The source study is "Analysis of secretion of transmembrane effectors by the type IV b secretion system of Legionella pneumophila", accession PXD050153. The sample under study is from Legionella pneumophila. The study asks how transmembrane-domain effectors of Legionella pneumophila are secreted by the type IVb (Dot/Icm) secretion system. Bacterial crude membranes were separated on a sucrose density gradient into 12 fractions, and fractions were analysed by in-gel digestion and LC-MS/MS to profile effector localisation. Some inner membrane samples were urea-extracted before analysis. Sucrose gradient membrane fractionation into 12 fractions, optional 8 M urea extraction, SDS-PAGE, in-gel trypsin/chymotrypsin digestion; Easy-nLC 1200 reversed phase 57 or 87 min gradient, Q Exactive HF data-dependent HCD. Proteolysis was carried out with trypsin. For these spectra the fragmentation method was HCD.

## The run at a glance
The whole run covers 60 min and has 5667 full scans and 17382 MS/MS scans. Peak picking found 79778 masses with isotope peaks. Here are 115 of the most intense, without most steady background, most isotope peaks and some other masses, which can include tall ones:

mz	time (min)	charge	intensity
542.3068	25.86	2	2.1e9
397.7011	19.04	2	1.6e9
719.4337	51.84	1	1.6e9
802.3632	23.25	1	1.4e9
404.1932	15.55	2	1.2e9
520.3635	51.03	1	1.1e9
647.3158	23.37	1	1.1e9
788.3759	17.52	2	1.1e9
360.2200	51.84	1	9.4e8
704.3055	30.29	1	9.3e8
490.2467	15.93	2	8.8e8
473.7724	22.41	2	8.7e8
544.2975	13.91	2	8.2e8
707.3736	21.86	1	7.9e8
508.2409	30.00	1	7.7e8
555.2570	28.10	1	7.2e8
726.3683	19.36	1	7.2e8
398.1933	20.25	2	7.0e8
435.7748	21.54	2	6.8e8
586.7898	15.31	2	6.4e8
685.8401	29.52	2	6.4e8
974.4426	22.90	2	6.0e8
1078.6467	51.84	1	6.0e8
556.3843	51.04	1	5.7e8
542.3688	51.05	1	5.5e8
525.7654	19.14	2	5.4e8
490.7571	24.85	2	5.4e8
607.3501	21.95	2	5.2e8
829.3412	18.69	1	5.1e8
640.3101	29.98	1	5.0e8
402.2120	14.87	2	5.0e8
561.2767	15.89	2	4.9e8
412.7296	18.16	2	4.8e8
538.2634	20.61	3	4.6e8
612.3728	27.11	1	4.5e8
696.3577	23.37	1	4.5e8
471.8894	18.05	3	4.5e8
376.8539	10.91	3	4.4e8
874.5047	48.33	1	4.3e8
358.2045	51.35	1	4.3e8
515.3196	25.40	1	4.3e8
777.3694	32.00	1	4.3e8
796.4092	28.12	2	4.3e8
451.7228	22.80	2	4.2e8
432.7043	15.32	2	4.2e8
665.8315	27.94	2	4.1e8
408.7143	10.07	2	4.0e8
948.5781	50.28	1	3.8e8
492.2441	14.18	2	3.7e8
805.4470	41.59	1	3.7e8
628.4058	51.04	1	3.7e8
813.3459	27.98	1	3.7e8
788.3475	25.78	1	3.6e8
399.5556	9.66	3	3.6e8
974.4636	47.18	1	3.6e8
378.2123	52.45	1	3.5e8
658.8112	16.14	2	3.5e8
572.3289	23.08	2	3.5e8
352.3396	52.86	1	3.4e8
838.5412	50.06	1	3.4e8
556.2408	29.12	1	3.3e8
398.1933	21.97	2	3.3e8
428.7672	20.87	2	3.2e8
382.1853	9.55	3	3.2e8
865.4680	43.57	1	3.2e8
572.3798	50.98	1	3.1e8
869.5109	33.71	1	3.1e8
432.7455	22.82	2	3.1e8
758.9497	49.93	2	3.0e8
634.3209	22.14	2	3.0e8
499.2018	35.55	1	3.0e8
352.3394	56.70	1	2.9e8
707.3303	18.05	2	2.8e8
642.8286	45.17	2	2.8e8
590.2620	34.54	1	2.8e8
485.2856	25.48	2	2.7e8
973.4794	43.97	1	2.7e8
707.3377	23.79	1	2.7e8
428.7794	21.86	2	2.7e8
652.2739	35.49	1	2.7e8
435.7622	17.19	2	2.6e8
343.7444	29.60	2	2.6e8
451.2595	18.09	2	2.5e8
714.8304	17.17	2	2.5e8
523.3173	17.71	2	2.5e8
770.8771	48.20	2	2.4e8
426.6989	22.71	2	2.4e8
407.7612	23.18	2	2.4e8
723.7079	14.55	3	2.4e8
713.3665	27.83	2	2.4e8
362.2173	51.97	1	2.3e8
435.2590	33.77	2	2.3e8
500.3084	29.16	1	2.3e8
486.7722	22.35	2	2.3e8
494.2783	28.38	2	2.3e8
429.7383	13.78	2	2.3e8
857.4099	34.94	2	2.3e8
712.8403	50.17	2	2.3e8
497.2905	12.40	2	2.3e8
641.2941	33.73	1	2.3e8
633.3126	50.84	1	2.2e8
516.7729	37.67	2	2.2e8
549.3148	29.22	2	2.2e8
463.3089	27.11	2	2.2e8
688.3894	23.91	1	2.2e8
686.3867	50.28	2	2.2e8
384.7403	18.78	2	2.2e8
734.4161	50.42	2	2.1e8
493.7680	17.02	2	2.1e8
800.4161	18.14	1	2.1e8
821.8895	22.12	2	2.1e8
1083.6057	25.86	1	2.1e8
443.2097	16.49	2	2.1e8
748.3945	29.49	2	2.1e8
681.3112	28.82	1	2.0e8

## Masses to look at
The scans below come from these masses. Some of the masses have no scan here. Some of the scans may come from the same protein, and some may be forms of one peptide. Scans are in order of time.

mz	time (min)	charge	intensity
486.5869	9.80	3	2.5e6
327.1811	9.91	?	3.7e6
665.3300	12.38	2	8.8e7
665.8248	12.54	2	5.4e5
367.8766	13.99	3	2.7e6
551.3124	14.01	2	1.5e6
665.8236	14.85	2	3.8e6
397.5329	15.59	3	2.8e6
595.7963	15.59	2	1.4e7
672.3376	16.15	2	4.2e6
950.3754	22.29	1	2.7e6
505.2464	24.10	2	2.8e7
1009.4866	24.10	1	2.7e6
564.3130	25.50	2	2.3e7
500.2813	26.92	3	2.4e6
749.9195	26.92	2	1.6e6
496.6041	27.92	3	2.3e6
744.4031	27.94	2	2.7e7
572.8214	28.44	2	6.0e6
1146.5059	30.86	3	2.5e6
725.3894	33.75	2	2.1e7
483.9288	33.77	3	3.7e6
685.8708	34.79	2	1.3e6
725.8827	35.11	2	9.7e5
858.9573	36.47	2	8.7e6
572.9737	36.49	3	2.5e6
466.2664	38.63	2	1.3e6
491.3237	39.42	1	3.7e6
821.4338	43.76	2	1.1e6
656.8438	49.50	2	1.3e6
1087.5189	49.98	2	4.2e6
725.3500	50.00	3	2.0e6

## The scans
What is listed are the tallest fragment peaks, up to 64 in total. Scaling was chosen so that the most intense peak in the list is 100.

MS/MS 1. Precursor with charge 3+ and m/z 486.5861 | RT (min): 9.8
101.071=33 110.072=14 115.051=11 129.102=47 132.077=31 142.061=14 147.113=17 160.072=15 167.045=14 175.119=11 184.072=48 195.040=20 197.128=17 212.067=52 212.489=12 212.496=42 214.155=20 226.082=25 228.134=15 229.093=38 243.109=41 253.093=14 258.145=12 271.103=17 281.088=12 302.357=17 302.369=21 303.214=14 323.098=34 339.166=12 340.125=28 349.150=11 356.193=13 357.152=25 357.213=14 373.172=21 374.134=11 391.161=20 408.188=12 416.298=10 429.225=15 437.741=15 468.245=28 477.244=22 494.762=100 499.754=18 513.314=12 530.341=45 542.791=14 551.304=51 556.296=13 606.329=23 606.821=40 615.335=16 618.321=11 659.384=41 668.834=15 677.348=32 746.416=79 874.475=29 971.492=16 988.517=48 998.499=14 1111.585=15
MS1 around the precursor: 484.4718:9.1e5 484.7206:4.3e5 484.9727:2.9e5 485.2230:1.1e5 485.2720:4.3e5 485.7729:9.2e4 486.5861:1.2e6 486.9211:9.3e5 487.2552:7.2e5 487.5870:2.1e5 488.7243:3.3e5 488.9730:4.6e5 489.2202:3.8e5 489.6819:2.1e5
Leading candidate: NNQINQSENLRK
Confidence: confident
Other contenders: nothing close
Source protein: Outer membrane protein TolC (lpg0699, Q5ZXN2)
Annotated peaks:
mz,ion
101.071,Imm-Q
129.102,y1-H2O
147.113,y1
212.067,b2-NH3
228.134,IN internal
229.093,b2
243.109,NQ internal
303.214,y2
340.125,b3-NH3
356.193,NQI internal
357.152,b3
416.298,y3
429.225,y7-NH3++
437.741,y7++
494.762,y8++
513.314,y4-NH3
530.341,y4
542.791,y9-NH3++
551.304,y9++
606.329,y10-H2O++
606.821,y10-NH3++
615.335,y10++
659.384,y5
746.416,y6
874.475,y7
971.492,y8-NH3
988.517,y8

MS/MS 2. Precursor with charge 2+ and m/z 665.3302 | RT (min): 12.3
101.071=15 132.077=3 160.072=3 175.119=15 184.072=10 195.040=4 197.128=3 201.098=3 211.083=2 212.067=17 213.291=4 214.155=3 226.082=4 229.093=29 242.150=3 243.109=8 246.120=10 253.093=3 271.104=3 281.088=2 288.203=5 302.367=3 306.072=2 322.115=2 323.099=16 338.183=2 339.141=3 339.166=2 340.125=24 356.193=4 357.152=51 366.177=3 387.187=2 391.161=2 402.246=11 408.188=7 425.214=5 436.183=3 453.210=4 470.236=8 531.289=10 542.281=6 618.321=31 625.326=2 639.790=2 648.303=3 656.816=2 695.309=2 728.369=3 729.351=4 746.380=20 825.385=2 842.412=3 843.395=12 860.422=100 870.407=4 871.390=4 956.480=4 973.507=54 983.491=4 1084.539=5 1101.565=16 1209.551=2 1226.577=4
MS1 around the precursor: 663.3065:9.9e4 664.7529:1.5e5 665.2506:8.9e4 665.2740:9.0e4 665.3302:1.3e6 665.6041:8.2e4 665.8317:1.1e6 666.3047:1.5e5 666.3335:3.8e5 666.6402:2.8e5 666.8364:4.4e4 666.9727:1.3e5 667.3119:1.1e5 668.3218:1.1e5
Relative to scan 1, the neutral mass is about 128.09 Da lighter. Recurring here: scan 1's b2 and b3. Shifted by that mass: that scan's y2 to 175.119 (y1 here), y3 to 288.203 (y2 here), y4 to 402.246 (y3 here), y5 to 531.289 (y4 here), y6 to 618.321 (y5 here).
Leading candidate: NNQINQSENLR
Confidence: confident
Other contenders: nothing close
Source protein: Outer membrane protein TolC (lpg0699, Q5ZXN2)
Annotated peaks:
mz,ion
101.071,Imm-Q
175.119,y1
201.098,a2
211.083,b2-H2O
212.067,b2-NH3
214.155,QI-CO internal
229.093,b2
242.150,QI internal
243.109,NQ internal
288.203,y2
339.141,b3-H2O
340.125,b3-NH3
356.193,NQI internal
357.152,b3
402.246,y3
453.210,b4-NH3
470.236,b4
531.289,y4
542.281,y9-H2O++
618.321,y5
656.816,prec-NH3++
695.309,b6-NH3
728.369,y6-H2O
729.351,y6-NH3
746.380,y6
842.412,y7-H2O
843.395,y7-NH3
860.422,y7
956.480,y8-NH3
973.507,y8
1084.539,y9-NH3
1101.565,y9

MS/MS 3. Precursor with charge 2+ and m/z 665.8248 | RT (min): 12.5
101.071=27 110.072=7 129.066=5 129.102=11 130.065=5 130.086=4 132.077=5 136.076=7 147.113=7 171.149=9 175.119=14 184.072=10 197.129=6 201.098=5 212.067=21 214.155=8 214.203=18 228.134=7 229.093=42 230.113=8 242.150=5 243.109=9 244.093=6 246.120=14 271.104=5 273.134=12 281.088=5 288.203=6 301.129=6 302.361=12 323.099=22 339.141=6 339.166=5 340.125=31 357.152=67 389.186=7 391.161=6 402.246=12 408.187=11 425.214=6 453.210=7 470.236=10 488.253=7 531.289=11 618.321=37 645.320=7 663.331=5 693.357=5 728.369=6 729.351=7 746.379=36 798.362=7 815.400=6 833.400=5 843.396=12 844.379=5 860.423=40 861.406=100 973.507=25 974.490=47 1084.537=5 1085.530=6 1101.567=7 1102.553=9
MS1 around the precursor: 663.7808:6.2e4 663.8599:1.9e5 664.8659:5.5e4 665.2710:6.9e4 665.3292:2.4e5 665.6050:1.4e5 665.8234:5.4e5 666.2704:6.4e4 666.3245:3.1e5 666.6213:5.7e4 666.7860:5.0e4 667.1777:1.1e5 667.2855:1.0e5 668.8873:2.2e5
Relative to scan 2, the neutral mass is about 0.99 Da heavier. Shared peaks include scan 2's b3, b4, y1, y2, y3, y4, y5 and y6. Moved by the same mass: that scan's y7 to 861.406, y8 to 974.490, y9 to 1102.553.
Leading candidate: NNQIN[Deamidated]QSENLR
Confidence: confident
Other contenders: nothing close
Source protein: Outer membrane protein TolC (lpg0699, Q5ZXN2)
Annotated peaks:
mz,ion
101.071,Imm-Q
175.119,y1
201.098,a2
212.067,b2-NH3
214.155,QI-CO internal
228.134,NL internal
229.093,b2
242.150,QI internal
243.109,NQ internal
244.093,N[Deamidated]Q internal
288.203,y2
339.141,b3-H2O
340.125,b3-NH3
357.152,b3
402.246,y3
453.210,b4-NH3
470.236,b4
531.289,y4
618.321,y5
728.369,y6-H2O
729.351,y6-NH3
746.379,y6
843.396,y7-H2O
844.379,y7-NH3
861.406,y7
974.490,y8
1084.537,y9-H2O
1085.530,y9-NH3
1102.553,y9

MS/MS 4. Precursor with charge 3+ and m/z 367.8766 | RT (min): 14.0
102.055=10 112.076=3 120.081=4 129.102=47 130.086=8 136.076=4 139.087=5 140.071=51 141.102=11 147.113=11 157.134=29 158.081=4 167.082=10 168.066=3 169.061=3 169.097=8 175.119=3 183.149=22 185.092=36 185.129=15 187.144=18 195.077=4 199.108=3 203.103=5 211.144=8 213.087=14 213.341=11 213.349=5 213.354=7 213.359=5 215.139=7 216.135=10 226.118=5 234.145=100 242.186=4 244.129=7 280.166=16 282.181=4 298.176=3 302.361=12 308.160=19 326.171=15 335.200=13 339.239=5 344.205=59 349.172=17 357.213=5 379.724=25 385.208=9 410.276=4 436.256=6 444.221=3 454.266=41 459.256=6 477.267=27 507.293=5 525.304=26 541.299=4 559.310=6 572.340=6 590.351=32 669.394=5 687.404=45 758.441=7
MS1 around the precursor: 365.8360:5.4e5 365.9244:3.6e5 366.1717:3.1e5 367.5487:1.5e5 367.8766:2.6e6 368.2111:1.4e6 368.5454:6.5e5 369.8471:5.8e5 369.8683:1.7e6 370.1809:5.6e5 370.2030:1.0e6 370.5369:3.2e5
Leading candidate: ETLAPLKDSK
Confidence: confident
Other contenders: nothing close
Source protein: Outer membrane protein TolC (lpg0699, Q5ZXN2)
Annotated peaks:
mz,ion
102.055,a1
129.102,y1-H2O
130.086,y1-NH3
141.102,AP-CO internal
147.113,y1
157.134,LA-CO internal
169.097,AP internal
183.149,PL-CO internal
185.129,LA internal
187.144,TL-CO internal
203.103,a2
211.144,PL internal
213.087,b2-H2O
215.139,TL internal
216.135,y2-H2O
234.145,y2
242.186,LK internal
244.129,KD internal
282.181,LAP internal
326.171,b3-H2O
335.200,y6-H2O++
339.239,PLK internal
344.205,y6++
349.172,y3
357.213,LKD internal
379.724,y7++
410.276,APLK internal
454.266,PLKD internal
459.256,y4-H2O
477.267,y4
541.299,PLKDS internal
572.340,y5-H2O
590.351,y5
669.394,y6-H2O
687.404,y6
758.441,y7

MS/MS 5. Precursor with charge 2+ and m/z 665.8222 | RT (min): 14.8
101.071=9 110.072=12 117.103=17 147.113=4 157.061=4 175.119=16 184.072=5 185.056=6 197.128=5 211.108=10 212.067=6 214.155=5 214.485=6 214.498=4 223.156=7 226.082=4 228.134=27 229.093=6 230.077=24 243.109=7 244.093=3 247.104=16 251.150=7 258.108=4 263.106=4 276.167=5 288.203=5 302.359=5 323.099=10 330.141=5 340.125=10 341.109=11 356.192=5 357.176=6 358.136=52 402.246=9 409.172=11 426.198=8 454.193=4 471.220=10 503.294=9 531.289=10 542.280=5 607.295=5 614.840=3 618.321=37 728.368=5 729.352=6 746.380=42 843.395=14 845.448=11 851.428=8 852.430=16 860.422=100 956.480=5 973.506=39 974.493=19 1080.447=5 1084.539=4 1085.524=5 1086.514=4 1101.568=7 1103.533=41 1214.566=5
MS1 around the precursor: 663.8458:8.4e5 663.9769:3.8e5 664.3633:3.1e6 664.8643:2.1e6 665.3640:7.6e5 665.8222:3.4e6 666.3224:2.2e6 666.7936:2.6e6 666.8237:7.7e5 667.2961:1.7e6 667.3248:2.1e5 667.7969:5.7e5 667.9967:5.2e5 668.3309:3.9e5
The same precursor as scan 3, but 2 min later. A modification may sit on another residue here, which would move the fragments between the two sites. Shared peaks include that scan's y1, y2, y3, y4, y5 and y6.
Leading candidate: N[Deamidated]NQINQSENLR
Confidence: tentative
Other contenders: NN[Deamidated]QINQSENLR (tentative)
Source protein: Outer membrane protein TolC (lpg0699, Q5ZXN2)
Annotated peaks under the best match:
mz,ion
101.071,Imm-Q
175.119,y1
212.067,b2-H2O
226.082,EN-H2O internal
228.134,IN internal
230.077,b2
243.109,NQ internal
244.093,EN internal
288.203,y2
330.141,a3
340.125,b3-H2O
341.109,b3-NH3
356.192,NQI internal
357.176,ENL internal
358.136,b3
402.246,y3
454.193,b4-NH3
471.220,b4
531.289,y4
542.280,y9-H2O++
618.321,y5
728.368,y6-H2O
729.352,y6-NH3
746.380,y6
843.395,y7-NH3
860.422,y7
956.480,y8-NH3
973.506,y8
1084.539,y9-NH3
1101.568,y9

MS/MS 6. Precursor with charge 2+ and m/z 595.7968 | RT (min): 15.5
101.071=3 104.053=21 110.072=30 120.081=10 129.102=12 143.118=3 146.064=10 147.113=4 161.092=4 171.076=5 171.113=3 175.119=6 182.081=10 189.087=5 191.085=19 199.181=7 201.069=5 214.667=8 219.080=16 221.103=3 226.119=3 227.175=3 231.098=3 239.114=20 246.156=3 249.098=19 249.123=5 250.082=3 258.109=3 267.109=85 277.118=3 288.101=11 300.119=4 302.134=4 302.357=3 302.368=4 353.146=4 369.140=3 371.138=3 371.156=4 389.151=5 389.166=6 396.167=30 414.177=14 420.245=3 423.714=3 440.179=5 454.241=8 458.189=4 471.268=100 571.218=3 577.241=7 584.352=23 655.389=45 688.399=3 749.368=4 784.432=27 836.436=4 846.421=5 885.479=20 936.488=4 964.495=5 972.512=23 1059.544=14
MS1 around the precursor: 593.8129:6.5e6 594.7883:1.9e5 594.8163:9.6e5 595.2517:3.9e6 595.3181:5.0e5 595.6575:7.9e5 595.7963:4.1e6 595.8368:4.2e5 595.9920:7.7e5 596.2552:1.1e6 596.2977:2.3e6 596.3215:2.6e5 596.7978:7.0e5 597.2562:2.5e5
Leading candidate: MSSTEAIPQAR
Confidence: confident
Other contenders: nothing close
Source protein: Outer membrane protein TolC (lpg0699, Q5ZXN2)
Annotated peaks:
mz,ion
101.071,Imm-Q
104.053,Imm-M
161.092,ST-CO internal
171.076,ST-H2O internal
175.119,y1
189.087,ST internal
191.085,a2
201.069,b2-H2O
219.080,b2
226.119,PQ internal
231.098,TE internal
246.156,y2
288.101,b3-H2O
302.134,TEA internal
389.151,b4-H2O
389.166,STEA internal
454.241,y4-NH3
471.268,y4
584.352,y5
655.389,y6
784.432,y7
885.479,y8
972.512,y9
1059.544,y10

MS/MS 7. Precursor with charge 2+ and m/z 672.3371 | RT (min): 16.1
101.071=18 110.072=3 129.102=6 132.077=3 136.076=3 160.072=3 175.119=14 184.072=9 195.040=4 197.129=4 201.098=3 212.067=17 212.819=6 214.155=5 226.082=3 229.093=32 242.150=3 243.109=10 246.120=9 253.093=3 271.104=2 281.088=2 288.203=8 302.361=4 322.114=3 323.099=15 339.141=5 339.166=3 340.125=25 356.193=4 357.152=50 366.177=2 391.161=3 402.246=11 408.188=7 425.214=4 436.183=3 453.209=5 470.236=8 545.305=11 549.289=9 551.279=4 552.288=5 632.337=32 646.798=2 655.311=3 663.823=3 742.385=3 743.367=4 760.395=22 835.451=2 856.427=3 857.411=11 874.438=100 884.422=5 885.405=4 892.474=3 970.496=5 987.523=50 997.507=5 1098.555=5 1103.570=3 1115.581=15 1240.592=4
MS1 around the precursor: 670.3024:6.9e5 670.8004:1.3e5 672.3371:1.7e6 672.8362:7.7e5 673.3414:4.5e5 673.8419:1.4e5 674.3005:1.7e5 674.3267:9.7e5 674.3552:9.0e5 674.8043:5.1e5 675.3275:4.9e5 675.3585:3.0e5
Against scan 2, this peptide measures about 14.01 Da heavier. The peaks in common include that scan's b2, b3, b4, y1, y2 and y3. Moved by the same mass: that scan's y4 to 545.305, y5 to 632.337, y6 to 760.395, y7 to 874.438, y8 to 987.523.
Leading candidate: NNQINQSE[Methyl]NLR
Confidence: fairly confident
Other contenders: nothing close
Source protein: Outer membrane protein TolC (lpg0699, Q5ZXN2)
Annotated peaks:
mz,ion
101.071,Imm-Q
175.119,y1
201.098,a2
212.067,b2-NH3
214.155,QI-CO internal
229.093,b2
242.150,QI internal
243.109,NQ internal
288.203,y2
339.141,b3-H2O
340.125,b3-NH3
356.193,NQI internal
357.152,b3
402.246,y3
453.209,b4-NH3
470.236,b4
545.305,y4
549.289,y9-H2O++
632.337,y5
663.823,prec-NH3++
742.385,y6-H2O
743.367,y6-NH3
760.395,y6
856.427,y7-H2O
857.411,y7-NH3
874.438,y7
970.496,y8-NH3
987.523,y8
1098.555,y9-NH3
1115.581,y9

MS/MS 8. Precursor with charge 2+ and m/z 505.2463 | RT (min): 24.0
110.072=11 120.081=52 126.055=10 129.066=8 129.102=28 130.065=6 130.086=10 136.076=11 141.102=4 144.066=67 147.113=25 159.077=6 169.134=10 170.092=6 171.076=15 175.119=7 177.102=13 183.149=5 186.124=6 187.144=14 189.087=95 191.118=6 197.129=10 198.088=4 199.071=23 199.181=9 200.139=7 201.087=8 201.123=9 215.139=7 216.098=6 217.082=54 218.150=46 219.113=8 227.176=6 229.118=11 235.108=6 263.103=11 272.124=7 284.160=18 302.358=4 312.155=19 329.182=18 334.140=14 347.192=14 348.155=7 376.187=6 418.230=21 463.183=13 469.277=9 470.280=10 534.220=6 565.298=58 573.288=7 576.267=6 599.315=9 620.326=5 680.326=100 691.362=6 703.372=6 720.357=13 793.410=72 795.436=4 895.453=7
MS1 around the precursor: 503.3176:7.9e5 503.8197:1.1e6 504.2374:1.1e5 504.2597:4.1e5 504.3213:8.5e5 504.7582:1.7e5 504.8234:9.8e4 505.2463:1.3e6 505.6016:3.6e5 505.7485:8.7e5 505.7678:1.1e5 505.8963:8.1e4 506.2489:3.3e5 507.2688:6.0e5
Leading candidate: DTLDFAEAK
Confidence: confident
Other contenders: nothing close
Source protein: Outer membrane protein TolC (lpg0699, Q5ZXN2)
Annotated peaks:
mz,ion
120.081,Imm-F
129.102,y1-H2O
130.086,y1-NH3
147.113,y1
187.144,TL-CO internal
189.087,a2
191.118,FA-CO internal
197.129,TL-H2O internal
199.071,b2-H2O
200.139,y2-H2O
201.087,AE internal
201.123,y2-NH3
215.139,TL internal
217.082,b2
218.150,y2
219.113,FA internal
229.118,LD internal
235.108,DF-CO internal
263.103,DF internal
272.124,AEA internal
312.155,b3-H2O
329.182,y3-H2O
334.140,DFA internal
347.192,y3
348.155,FAE internal
376.187,LDF internal
418.230,y4
463.183,DFAE internal
565.298,y5
680.326,y6
793.410,y7

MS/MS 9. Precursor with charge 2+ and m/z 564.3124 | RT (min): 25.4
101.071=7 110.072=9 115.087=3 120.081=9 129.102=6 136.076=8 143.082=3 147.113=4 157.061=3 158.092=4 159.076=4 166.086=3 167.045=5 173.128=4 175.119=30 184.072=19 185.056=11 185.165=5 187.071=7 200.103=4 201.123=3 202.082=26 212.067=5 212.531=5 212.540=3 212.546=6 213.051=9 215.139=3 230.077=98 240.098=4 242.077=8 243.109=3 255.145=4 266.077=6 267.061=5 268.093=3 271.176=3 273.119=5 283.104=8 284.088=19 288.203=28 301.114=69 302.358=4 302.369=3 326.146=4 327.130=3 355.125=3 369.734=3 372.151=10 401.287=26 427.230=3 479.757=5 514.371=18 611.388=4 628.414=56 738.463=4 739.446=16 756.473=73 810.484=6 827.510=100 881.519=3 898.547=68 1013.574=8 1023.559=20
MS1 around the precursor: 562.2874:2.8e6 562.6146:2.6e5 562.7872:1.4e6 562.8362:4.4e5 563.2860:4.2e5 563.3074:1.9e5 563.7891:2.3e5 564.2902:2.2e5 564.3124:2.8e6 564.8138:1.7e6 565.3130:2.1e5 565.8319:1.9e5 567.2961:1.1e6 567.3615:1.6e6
Leading candidate: NDAAQNLILR
Confidence: confident
Other contenders: nothing close
Source protein: Outer membrane protein TolC (lpg0699, Q5ZXN2)
Annotated peaks:
mz,ion
101.071,Imm-Q
115.087,AA-CO internal
143.082,AA internal
158.092,y1-NH3
159.076,DA-CO internal
175.119,y1
187.071,DA internal
200.103,AQ internal
202.082,a2
212.067,b2-H2O
213.051,b2-NH3
230.077,b2
243.109,QN internal
271.176,y2-NH3
273.119,a3
283.104,b3-H2O
284.088,b3-NH3
288.203,y2
301.114,b3
355.125,b4-NH3
372.151,b4
401.287,y3
427.230,AQNL internal
514.371,y4
611.388,y5-NH3
628.414,y5
739.446,y6-NH3
756.473,y6
810.484,y7-NH3
827.510,y7
881.519,y8-NH3
898.547,y8
1013.574,y9

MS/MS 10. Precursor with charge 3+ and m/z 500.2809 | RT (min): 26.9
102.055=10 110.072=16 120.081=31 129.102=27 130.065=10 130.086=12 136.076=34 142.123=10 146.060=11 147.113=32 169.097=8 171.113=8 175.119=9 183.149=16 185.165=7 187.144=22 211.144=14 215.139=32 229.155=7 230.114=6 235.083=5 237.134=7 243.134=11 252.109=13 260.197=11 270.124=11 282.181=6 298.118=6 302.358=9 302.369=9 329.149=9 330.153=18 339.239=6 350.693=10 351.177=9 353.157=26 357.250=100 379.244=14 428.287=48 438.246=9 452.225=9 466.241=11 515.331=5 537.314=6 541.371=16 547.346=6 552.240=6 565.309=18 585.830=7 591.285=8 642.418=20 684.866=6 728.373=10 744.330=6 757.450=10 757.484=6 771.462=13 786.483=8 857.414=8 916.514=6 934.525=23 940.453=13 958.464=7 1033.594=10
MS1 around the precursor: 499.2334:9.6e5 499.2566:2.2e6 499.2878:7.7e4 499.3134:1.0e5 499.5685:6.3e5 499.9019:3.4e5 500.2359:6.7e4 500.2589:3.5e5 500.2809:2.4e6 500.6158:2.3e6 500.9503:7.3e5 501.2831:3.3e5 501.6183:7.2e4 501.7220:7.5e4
Leading candidate: LTNHVYETLAPLK
Confidence: confident
Other contenders: nothing close
Source protein: Outer membrane protein TolC (lpg0699, Q5ZXN2)
Annotated peaks:
mz,ion
102.055,Imm-E
110.072,Imm-H
129.102,y1-H2O
130.086,y1-NH3
136.076,Imm-Y
147.113,y1
169.097,AP internal
183.149,PL-CO internal
187.144,a2
211.144,PL internal
215.139,b2
237.134,HV internal
252.109,NH internal
260.197,y2
282.181,LAP internal
339.239,y3-H2O
351.177,NHV internal
353.157,TNH internal
357.250,y3
428.287,y4
438.246,a4
452.225,TNHV internal
466.241,b4
537.314,a5
541.371,y5
565.309,b5
585.830,y10++
642.418,y6
684.866,y12-NH3++
728.373,b6
771.462,y7
857.414,b7
916.514,y8-H2O
934.525,y8
940.453,b8-H2O
958.464,b8
1033.594,y9

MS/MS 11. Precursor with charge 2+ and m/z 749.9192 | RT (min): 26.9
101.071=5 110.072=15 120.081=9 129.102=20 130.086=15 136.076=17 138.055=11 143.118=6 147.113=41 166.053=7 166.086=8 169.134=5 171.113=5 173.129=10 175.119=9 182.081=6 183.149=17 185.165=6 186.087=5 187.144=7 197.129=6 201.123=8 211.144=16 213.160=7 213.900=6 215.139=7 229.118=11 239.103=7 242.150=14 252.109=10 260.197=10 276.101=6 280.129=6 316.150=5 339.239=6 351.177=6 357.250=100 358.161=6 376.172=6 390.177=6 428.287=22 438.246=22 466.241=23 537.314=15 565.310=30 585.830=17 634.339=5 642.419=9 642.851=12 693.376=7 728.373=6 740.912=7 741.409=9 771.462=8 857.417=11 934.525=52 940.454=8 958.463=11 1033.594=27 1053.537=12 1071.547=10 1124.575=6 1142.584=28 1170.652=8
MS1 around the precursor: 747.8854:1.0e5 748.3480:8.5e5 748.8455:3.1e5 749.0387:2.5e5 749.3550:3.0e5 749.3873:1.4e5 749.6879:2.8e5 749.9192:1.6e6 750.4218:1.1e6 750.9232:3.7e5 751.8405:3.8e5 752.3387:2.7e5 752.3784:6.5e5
The same neutral mass as scan 10, at another charge and at about the same time. Recurring here: scan 10's y2, y3, y4, y6, y7, y8, y9 and y10++.
Leading candidate: LTNHVYETLAPLK
Confidence: confident
Other contenders: nothing close
Source protein: Outer membrane protein TolC (lpg0699, Q5ZXN2)
Annotated peaks:
mz,ion
110.072,Imm-H
129.102,y1-H2O
130.086,y1-NH3
136.076,Imm-Y
147.113,y1
183.149,PL-CO internal
187.144,a2
197.129,b2-H2O
211.144,PL internal
215.139,b2
252.109,NH internal
260.197,y2
339.239,y3-H2O
351.177,NHV internal
357.250,y3
428.287,y4
438.246,a4
466.241,b4
537.314,a5
565.310,b5
585.830,y10++
634.339,y11-NH3++
642.419,y6
642.851,y11++
693.376,y12++
728.373,b6
740.912,prec-H2O++
741.409,prec-NH3++
771.462,y7
857.417,b7
934.525,y8
940.454,b8-H2O
958.463,b8
1033.594,y9
1053.537,b9-H2O
1071.547,b9
1124.575,b10-H2O
1142.584,b10
1170.652,y10

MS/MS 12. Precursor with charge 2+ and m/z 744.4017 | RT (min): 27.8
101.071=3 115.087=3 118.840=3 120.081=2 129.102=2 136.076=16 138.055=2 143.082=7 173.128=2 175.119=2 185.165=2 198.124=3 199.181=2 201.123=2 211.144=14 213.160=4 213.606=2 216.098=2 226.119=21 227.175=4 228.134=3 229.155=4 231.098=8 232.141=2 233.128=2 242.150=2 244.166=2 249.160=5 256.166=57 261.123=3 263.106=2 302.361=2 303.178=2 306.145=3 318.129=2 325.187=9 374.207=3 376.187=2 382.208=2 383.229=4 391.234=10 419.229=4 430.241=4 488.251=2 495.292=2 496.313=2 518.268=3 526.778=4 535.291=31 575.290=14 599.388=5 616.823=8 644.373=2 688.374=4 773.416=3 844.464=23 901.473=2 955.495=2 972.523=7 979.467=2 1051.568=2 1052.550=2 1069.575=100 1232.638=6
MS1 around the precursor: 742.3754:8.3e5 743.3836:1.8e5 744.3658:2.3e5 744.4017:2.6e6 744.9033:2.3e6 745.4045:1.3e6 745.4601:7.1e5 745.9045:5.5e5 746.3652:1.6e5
Leading candidate: AALYPQVGLGSQAGR
Confidence: confident
Other contenders: nothing close
Source protein: Outer membrane protein TolC (lpg0699, Q5ZXN2)
Annotated peaks:
mz,ion
101.071,Imm-Q
115.087,a2
136.076,Imm-Y
143.082,b2
175.119,y1
198.124,PQ-CO internal
216.098,SQ internal
226.119,PQ internal
228.134,QV internal
232.141,y2
233.128,YP-CO internal
256.166,b3
261.123,YP internal
303.178,y3
325.187,PQV internal
374.207,LYP internal
382.208,PQVG internal
391.234,a4
419.229,b4
488.251,YPQV internal
495.292,PQVGL internal
518.268,y5
526.778,y11-NH3++
535.291,y11++
575.290,y6
616.823,y12++
688.374,y7
844.464,y9
955.495,y10-NH3
972.523,y10
1051.568,y11-H2O
1052.550,y11-NH3
1069.575,y11
1232.638,y12

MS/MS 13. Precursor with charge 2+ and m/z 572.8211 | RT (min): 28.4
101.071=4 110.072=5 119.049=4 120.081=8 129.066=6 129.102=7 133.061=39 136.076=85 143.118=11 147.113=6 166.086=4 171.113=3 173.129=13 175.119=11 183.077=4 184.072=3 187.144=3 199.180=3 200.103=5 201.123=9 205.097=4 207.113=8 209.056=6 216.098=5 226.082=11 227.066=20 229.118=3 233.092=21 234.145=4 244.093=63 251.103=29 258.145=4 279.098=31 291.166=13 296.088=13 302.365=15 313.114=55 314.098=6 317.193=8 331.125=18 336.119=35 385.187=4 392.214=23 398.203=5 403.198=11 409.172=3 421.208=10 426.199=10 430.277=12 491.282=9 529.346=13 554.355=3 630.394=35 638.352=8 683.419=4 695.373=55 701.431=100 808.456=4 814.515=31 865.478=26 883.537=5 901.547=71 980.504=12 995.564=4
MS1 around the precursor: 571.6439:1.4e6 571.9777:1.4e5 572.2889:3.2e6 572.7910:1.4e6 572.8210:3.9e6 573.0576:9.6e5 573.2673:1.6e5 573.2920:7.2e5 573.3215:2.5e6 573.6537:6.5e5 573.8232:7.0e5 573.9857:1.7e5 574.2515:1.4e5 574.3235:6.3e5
Leading candidate: DQSIATVIAAR
Confidence: confident
Other contenders: nothing close
Source protein: Outer membrane protein TolC (lpg0699, Q5ZXN2)
Annotated peaks:
mz,ion
101.071,Imm-Q
173.129,SI-CO internal
175.119,y1
201.123,SI internal
216.098,a2
226.082,b2-H2O
227.066,b2-NH3
244.093,b2
313.114,b3-H2O
314.098,b3-NH3
317.193,y3
331.125,b3
426.199,b4-H2O
430.277,y4
529.346,y5
630.394,y6
683.419,y7-H2O
701.431,y7
814.515,y8
883.537,y9-H2O
901.547,y9

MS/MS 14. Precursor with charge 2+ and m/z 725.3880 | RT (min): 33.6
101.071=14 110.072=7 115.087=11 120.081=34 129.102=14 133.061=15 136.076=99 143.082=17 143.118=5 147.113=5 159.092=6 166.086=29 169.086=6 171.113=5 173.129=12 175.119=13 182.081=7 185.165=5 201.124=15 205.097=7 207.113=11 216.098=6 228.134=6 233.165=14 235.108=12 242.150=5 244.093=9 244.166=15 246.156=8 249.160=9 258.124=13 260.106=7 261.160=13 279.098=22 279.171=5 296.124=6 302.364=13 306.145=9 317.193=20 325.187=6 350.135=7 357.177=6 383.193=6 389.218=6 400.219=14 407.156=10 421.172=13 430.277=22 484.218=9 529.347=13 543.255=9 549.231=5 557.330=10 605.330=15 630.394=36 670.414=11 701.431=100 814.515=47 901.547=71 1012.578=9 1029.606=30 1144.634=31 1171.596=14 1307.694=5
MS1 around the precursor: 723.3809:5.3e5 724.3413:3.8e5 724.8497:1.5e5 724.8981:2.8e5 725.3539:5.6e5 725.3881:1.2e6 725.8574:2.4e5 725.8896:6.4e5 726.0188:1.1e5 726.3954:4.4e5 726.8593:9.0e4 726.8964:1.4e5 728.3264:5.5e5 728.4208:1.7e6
Relative to scan 13, the neutral mass is about 305.13 Da heavier. Recurring here: scan 13's y1, y3, y4, y5, y6, y7, y8 and y9. Moved by the same mass: that scan's b2 to 549.231 (b5 here).
Leading candidate: AAYDQSIATVIAAR
Confidence: confident
Other contenders: nothing close
Source protein: Outer membrane protein TolC (lpg0699, Q5ZXN2)
Annotated peaks:
mz,ion
101.071,Imm-Q
115.087,a2
136.076,Imm-Y
143.082,b2
173.129,SI-CO internal
175.119,y1
201.124,SI internal
207.113,AY-CO internal
216.098,QS internal
235.108,AY internal
244.093,DQ internal
246.156,y2
279.098,YD internal
306.145,b3
317.193,y3
350.135,AYD internal
400.219,QSIA internal
407.156,YDQ internal
421.172,b4
430.277,y4
529.347,y5
549.231,b5
630.394,y6
701.431,y7
814.515,y8
901.547,y9
1012.578,y10-NH3
1029.606,y10
1144.634,y11
1307.694,y12

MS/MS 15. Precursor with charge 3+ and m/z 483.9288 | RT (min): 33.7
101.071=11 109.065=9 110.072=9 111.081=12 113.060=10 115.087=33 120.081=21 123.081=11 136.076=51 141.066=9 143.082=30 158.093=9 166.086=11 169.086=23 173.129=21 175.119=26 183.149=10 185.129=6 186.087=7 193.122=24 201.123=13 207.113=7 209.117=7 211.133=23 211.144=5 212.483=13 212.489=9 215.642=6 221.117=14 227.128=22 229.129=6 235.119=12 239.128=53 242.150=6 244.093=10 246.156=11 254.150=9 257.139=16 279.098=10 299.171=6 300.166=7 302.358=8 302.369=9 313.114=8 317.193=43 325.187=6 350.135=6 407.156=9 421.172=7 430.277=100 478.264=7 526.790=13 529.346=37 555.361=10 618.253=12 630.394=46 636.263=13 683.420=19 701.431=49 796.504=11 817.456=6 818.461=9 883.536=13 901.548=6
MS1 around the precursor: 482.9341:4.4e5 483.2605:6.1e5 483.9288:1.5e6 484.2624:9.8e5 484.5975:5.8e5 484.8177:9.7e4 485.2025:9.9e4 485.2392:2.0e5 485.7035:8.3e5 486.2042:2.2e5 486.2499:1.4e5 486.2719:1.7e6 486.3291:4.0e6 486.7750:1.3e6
Same neutral mass as scan 14, in a different charge state and at about the same time. Recurring here: that scan's y1, y2, y3, y4, y5, y6, y7 and y9.
Leading candidate: AAYDQSIATVIAAR
Confidence: confident
Other contenders: nothing close
Source protein: Outer membrane protein TolC (lpg0699, Q5ZXN2)
Annotated peaks:
mz,ion
101.071,Imm-Q
115.087,a2
136.076,Imm-Y
143.082,b2
158.093,y1-NH3
173.129,SI-CO internal
175.119,y1
185.129,IA internal
201.123,SI internal
215.642,y4++
229.129,y2-NH3
244.093,DQ internal
246.156,y2
279.098,YD internal
300.166,y3-NH3
317.193,y3
350.135,AYD internal
407.156,YDQ internal
421.172,b4
430.277,y4
529.346,y5
618.253,b6-H2O
630.394,y6
636.263,b6
683.420,y7-H2O
701.431,y7
796.504,y8-H2O
883.536,y9-H2O
901.548,y9

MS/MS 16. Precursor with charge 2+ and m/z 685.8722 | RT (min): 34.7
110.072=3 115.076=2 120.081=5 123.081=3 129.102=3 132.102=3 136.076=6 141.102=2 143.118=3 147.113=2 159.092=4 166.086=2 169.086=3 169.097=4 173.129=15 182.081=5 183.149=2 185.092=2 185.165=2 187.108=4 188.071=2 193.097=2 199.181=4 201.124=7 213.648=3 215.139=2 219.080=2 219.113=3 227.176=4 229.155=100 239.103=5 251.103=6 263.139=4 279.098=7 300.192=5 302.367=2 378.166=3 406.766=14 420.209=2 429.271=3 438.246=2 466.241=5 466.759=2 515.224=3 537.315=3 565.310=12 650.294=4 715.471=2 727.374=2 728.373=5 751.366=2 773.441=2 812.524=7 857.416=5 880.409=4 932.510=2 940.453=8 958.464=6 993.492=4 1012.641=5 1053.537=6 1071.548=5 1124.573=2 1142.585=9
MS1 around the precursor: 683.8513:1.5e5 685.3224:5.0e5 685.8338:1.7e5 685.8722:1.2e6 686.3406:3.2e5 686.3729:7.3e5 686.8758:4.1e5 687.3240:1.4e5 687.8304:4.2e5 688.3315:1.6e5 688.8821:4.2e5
Compared with scan 10, this peptide measures about 128.09 Da lighter. Recurring here: that scan's b2, b4, b5, b6, b7 and b8. Shifted by that mass: that scan's y2 to 132.102 (y1 here), y3 to 229.155 (y2 here), y4 to 300.192 (y3 here).
Leading candidate: LTNHVYETLAPL
Confidence: confident
Other contenders: nothing close
Source protein: Outer membrane protein TolC (lpg0699, Q5ZXN2)
Annotated peaks:
mz,ion
110.072,Imm-H
132.102,y1
136.076,Imm-Y
141.102,AP-CO internal
169.097,AP internal
215.139,b2
229.155,y2
263.139,VY internal
300.192,y3
420.209,b7-H2O++
438.246,a4
466.241,b4
537.315,a5
565.310,b5
728.373,b6
857.416,b7
940.453,b8-H2O
958.464,b8
1053.537,b9-H2O
1071.548,b9
1124.573,b10-H2O
1142.585,b10

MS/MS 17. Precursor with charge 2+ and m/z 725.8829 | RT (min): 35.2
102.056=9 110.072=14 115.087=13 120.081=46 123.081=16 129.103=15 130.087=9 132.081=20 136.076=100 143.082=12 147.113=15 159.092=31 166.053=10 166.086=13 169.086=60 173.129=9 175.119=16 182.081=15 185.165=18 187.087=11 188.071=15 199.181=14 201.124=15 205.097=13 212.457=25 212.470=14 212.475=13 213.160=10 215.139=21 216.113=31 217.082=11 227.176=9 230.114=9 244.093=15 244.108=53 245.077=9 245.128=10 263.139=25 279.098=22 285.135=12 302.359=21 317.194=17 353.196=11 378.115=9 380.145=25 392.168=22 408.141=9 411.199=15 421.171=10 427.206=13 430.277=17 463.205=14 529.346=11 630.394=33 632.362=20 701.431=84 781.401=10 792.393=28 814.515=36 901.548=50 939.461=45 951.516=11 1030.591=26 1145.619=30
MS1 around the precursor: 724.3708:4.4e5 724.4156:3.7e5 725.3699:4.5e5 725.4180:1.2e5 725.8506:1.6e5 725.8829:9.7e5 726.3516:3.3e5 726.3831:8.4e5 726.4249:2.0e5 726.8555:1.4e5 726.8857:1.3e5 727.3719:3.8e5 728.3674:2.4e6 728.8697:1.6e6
Against scan 15, this peptide measures about 0.99 Da heavier. Shared peaks include scan 15's b4, y1, y3, y4, y5, y6, y7 and y9.
Leading candidate: AAYDQ[Deamidated]SIATVIAAR
Confidence: confident
Other contenders: nothing close
Source protein: Outer membrane protein TolC (lpg0699, Q5ZXN2)
Annotated peaks:
mz,ion
115.087,a2
136.076,Imm-Y
143.082,b2
175.119,y1
317.194,y3
408.141,YDQ[Deamidated] internal
421.171,b4
430.277,y4
529.346,y5
630.394,y6
701.431,y7
814.515,y8
901.548,y9
1030.591,y10
1145.619,y11

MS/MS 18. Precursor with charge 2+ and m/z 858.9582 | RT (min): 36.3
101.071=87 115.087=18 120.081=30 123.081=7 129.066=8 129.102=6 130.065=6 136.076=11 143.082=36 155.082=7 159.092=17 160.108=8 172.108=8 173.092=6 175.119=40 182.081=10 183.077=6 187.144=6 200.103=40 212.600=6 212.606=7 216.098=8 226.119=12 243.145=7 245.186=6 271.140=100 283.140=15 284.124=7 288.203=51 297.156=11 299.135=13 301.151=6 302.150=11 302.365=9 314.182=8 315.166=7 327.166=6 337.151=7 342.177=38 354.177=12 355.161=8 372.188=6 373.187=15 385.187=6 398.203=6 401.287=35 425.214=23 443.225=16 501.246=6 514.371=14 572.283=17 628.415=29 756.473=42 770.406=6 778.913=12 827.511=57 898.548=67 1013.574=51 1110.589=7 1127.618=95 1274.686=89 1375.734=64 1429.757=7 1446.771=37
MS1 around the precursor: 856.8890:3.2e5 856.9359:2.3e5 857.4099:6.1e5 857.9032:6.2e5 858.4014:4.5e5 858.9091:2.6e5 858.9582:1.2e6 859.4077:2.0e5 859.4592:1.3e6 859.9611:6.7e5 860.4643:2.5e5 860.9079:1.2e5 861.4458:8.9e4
Relative to scan 9, the neutral mass is about 589.29 Da heavier. Shared peaks include that scan's y2, y3, y4, y5, y6, y7, y8 and y9.
Leading candidate: AAQATFNDAAQNLILR
Confidence: confident
Other contenders: nothing close
Source protein: Outer membrane protein TolC (lpg0699, Q5ZXN2)
Annotated peaks:
mz,ion
101.071,Imm-Q
115.087,a2
120.081,Imm-F
143.082,b2
155.082,AT-H2O internal
172.108,AQ-CO internal
173.092,AT internal
175.119,y1
200.103,AQ internal
243.145,a3
271.140,b3
283.140,QAT-H2O internal
288.203,y2
301.151,QAT internal
314.182,a4
342.177,b4
372.188,AQAT internal
401.287,y3
425.214,b5-H2O
443.225,b5
514.371,y4
572.283,b6-H2O
628.415,y5
756.473,y6
778.913,y14-H2O++
827.511,y7
898.548,y8
1013.574,y9
1110.589,y10-NH3
1127.618,y10
1274.686,y11
1375.734,y12
1429.757,y13-NH3
1446.771,y13

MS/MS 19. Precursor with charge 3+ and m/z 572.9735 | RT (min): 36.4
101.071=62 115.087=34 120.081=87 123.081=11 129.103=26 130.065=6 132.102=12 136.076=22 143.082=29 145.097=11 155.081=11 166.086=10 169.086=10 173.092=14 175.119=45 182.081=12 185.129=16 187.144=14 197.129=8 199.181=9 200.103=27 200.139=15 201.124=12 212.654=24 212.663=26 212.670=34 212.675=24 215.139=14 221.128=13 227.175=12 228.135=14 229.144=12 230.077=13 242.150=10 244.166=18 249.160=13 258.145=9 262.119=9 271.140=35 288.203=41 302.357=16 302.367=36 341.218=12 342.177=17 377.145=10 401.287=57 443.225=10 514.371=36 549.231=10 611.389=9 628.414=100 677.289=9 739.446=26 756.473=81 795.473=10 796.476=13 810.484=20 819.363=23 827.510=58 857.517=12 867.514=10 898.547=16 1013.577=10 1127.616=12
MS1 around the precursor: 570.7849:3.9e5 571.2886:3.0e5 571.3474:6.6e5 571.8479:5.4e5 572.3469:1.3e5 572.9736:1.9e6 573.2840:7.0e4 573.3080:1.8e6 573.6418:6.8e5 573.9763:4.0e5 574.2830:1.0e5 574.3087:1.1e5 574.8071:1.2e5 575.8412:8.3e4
The same neutral mass as scan 18, at another charge and at about the same time. Shared peaks include scan 18's y3, y4, y5, y6, y7, y8, y9 and y10.
Leading candidate: AAQATFNDAAQNLILR
Confidence: confident
Other contenders: nothing close
Source protein: Outer membrane protein TolC (lpg0699, Q5ZXN2)
Annotated peaks:
mz,ion
101.071,Imm-Q
115.087,a2
120.081,Imm-F
143.082,b2
145.097,AT-CO internal
155.081,AT-H2O internal
173.092,AT internal
175.119,y1
199.181,LI-CO internal
200.103,AQ internal
200.139,NL-CO internal
227.175,LI internal
228.135,NL internal
230.077,ND internal
262.119,FN internal
271.140,b3
288.203,y2
341.218,NLI internal
342.177,b4
377.145,FND internal
401.287,y3
443.225,b5
514.371,y4
611.389,y5-NH3
628.414,y5
739.446,y6-NH3
756.473,y6
810.484,y7-NH3
819.363,b8
827.510,y7
898.547,y8
1013.577,y9
1127.616,y10

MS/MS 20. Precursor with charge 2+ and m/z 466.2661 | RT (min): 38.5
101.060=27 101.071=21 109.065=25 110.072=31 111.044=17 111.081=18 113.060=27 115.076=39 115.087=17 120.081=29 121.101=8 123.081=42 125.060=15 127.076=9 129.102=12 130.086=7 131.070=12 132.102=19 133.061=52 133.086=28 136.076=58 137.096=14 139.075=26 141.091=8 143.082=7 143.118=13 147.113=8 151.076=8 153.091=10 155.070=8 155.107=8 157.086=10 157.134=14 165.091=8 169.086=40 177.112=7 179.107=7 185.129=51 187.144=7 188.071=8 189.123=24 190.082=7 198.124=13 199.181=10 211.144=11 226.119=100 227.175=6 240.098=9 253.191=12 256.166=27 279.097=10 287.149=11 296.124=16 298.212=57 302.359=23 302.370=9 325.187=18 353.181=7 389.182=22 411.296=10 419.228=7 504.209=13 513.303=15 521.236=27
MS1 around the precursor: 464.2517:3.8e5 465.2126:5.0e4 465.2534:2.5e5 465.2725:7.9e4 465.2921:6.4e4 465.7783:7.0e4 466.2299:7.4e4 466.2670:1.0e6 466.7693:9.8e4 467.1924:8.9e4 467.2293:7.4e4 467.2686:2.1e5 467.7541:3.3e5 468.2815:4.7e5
Compared with scan 12, the neutral mass is about 556.27 Da lighter. Shared peaks include that scan's b2, b3 and b4. Moved by the same mass: that scan's y7 to 132.102 (y1 here), y11 to 513.303 (y5 here).
Leading candidate: AALYPQVGL
Confidence: leaning
Other contenders: nothing close
Source protein: Outer membrane protein TolC (lpg0699, Q5ZXN2), if the peptide is right
Annotated peaks:
mz,ion
101.071,Imm-Q
115.087,a2
132.102,y1
136.076,Imm-Y
143.082,b2
189.123,y2
256.166,b3
419.228,b4
513.303,y5

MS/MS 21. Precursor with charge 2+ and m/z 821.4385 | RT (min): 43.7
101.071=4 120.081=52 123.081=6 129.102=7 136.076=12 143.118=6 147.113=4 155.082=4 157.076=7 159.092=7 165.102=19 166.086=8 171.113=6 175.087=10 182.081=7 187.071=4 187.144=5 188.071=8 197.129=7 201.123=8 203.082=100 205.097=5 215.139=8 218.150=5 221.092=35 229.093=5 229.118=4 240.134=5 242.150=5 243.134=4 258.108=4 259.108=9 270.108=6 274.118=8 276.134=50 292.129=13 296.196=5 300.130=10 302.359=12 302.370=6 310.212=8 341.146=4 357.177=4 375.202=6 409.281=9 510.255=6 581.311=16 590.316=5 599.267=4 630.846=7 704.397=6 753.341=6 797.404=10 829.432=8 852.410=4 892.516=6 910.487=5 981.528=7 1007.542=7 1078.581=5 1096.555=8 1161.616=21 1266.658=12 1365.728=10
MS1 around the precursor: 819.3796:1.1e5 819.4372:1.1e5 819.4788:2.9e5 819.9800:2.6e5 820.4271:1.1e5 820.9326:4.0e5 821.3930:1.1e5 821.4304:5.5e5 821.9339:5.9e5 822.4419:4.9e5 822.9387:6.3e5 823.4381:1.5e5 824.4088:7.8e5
Leading candidate: FQVGLDAITSVYEAK isolated at M+1
Confidence: fairly confident
Other contenders: nothing close
Source protein: Outer membrane protein TolC (lpg0699, Q5ZXN2)
Annotated peaks:
mz,ion
101.071,Imm-Q
120.081,Imm-F
129.102,y1-H2O
136.076,Imm-Y
147.113,y1
201.123,y2-NH3
218.150,y2
259.108,b2-NH3
276.134,b2
357.177,GLDA internal
375.202,b3
510.255,y4
797.404,y7
910.487,y8
981.528,y9
1096.555,y10
1266.658,y12
1365.728,y13

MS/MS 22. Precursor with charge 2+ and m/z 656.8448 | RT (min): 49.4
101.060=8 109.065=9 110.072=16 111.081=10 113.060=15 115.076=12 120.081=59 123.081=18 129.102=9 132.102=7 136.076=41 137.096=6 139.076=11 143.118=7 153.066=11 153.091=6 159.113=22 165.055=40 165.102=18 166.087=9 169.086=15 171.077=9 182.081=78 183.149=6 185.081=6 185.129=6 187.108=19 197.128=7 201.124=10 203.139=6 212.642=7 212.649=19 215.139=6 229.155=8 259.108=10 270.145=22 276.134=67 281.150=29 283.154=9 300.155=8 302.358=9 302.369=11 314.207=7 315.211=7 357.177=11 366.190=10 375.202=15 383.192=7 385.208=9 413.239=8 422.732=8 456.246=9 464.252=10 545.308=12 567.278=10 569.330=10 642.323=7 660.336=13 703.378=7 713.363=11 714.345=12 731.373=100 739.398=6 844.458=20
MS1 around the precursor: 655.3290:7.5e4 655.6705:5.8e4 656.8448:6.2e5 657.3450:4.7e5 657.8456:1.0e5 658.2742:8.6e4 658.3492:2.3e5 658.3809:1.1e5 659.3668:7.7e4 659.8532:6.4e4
Leading candidate: FQVGLDAITSVY
Confidence: confident
Other contenders: nothing close
Source protein: Outer membrane protein TolC (lpg0699, Q5ZXN2)
Annotated peaks:
mz,ion
120.081,Imm-F
136.076,Imm-Y
159.113,SV-CO internal
182.081,y1
185.129,AI internal
187.108,SV internal
197.128,IT-H2O internal
215.139,IT internal
259.108,b2-NH3
276.134,b2
281.150,y2
300.155,LDA internal
357.177,GLDA internal
375.202,b3
385.208,VGLD internal
413.239,LDAI internal
545.308,b5
642.323,b6-H2O
660.336,b6
703.378,a7
713.363,b7-H2O
714.345,b7-NH3
731.373,b7
844.458,b8

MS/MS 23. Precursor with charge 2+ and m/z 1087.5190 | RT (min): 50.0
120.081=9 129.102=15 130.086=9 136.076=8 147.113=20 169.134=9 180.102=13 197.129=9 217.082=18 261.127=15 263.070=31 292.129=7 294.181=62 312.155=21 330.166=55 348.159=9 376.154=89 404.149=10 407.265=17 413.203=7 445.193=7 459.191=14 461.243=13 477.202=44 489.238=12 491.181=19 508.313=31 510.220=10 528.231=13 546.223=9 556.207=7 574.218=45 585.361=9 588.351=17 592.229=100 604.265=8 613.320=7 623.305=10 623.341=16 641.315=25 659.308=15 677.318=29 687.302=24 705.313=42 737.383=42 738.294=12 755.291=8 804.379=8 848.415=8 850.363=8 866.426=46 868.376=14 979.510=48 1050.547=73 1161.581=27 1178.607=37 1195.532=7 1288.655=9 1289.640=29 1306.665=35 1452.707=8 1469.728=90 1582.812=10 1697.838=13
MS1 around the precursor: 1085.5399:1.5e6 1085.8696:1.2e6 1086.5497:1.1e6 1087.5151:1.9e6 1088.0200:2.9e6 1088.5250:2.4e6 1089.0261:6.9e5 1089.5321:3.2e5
Leading candidate: TDLM[Oxidation]DIYQQALENDTIFK
Confidence: confident
Other contenders: nothing close
Source protein: Outer membrane protein TolC (lpg0699, Q5ZXN2)
Annotated peaks:
mz,ion
120.081,Imm-F
129.102,y1-H2O
130.086,y1-NH3
136.076,Imm-Y
147.113,y1
217.082,b2
261.127,LM[Oxidation] internal
263.070,M[Oxidation]D internal
292.129,YQ internal
294.181,y2
312.155,b3-H2O
330.166,b3
376.154,DLM[Oxidation] internal
407.265,y3
413.203,b4-CH4SO
459.191,b4-H2O
477.202,b4
489.238,LM[Oxidation]DI internal
491.181,DLM[Oxidation]D internal
508.313,y4
528.231,b5-CH4SO
574.218,b5-H2O
592.229,b5
623.341,y5
641.315,b6-CH4SO
677.318,a6
687.302,b6-H2O
705.313,b6
737.383,y6
804.379,b7-CH4SO
848.415,y7-H2O
850.363,b7-H2O
866.426,y7
868.376,b7
979.510,y8
1050.547,y9
1161.581,y10-NH3
1178.607,y10
1195.532,b10
1288.655,y11-H2O
1289.640,y11-NH3
1306.665,y11
1452.707,y12-NH3
1469.728,y12
1582.812,y13
1697.838,y14

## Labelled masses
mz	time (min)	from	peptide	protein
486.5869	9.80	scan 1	NNQINQSENLRK	Outer membrane protein TolC (Q5ZXN2)
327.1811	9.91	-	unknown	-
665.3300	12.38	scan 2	NNQINQSENLR	Outer membrane protein TolC (Q5ZXN2)
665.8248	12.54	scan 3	NNQIN[Deamidated]QSENLR	Outer membrane protein TolC (Q5ZXN2)
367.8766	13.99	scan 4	ETLAPLKDSK	Outer membrane protein TolC (Q5ZXN2)
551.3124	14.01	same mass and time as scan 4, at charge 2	ETLAPLKDSK	Outer membrane protein TolC (Q5ZXN2)
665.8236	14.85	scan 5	N[Deamidated]NQINQSENLR (site uncertain)	Outer membrane protein TolC (Q5ZXN2)
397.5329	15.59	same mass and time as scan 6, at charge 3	MSSTEAIPQAR	Outer membrane protein TolC (Q5ZXN2)
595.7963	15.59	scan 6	MSSTEAIPQAR	Outer membrane protein TolC (Q5ZXN2)
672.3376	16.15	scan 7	NNQINQSE[Methyl]NLR	Outer membrane protein TolC (Q5ZXN2)
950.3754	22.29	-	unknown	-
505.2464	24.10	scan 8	DTLDFAEAK	Outer membrane protein TolC (Q5ZXN2)
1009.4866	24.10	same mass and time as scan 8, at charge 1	DTLDFAEAK	Outer membrane protein TolC (Q5ZXN2)
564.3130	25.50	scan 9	NDAAQNLILR	Outer membrane protein TolC (Q5ZXN2)
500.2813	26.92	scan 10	LTNHVYETLAPLK	Outer membrane protein TolC (Q5ZXN2)
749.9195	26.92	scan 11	LTNHVYETLAPLK	Outer membrane protein TolC (Q5ZXN2)
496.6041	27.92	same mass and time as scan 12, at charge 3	AALYPQVGLGSQAGR	Outer membrane protein TolC (Q5ZXN2)
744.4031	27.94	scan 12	AALYPQVGLGSQAGR	Outer membrane protein TolC (Q5ZXN2)
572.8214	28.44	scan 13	DQSIATVIAAR	Outer membrane protein TolC (Q5ZXN2)
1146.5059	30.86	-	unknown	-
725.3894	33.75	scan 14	AAYDQSIATVIAAR	Outer membrane protein TolC (Q5ZXN2)
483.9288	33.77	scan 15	AAYDQSIATVIAAR	Outer membrane protein TolC (Q5ZXN2)
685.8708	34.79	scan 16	LTNHVYETLAPL	Outer membrane protein TolC (Q5ZXN2)
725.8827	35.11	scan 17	AAYDQ[Deamidated]SIATVIAAR	Outer membrane protein TolC (Q5ZXN2)
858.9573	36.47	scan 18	AAQATFNDAAQNLILR	Outer membrane protein TolC (Q5ZXN2)
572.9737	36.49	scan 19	AAQATFNDAAQNLILR	Outer membrane protein TolC (Q5ZXN2)
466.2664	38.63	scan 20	AALYPQVGL (uncertain)	Outer membrane protein TolC (Q5ZXN2), if the peptide is right
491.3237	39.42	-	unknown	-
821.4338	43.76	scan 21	FQVGLDAITSVYEAK isolated at M+1	Outer membrane protein TolC (Q5ZXN2)
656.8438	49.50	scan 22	FQVGLDAITSVY	Outer membrane protein TolC (Q5ZXN2)
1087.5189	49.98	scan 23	TDLM[Oxidation]DIYQQALENDTIFK	Outer membrane protein TolC (Q5ZXN2)
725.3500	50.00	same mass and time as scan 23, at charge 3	TDLM[Oxidation]DIYQQALENDTIFK	Outer membrane protein TolC (Q5ZXN2)

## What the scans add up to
- Scans 1, 2, 3, 4, 5, 6, 7, 8, 9, 10, 11, 12, 13, 14, 15, 16, 17, 18, 19, 21, 22 and 23: 15 peptides of Outer membrane protein TolC (lpg0699, Q5ZXN2). These scans cover residues 21-38, 45-70, 117-132, 145-153 and 168-224 of its 455 residues. Scan 20 may belong here too.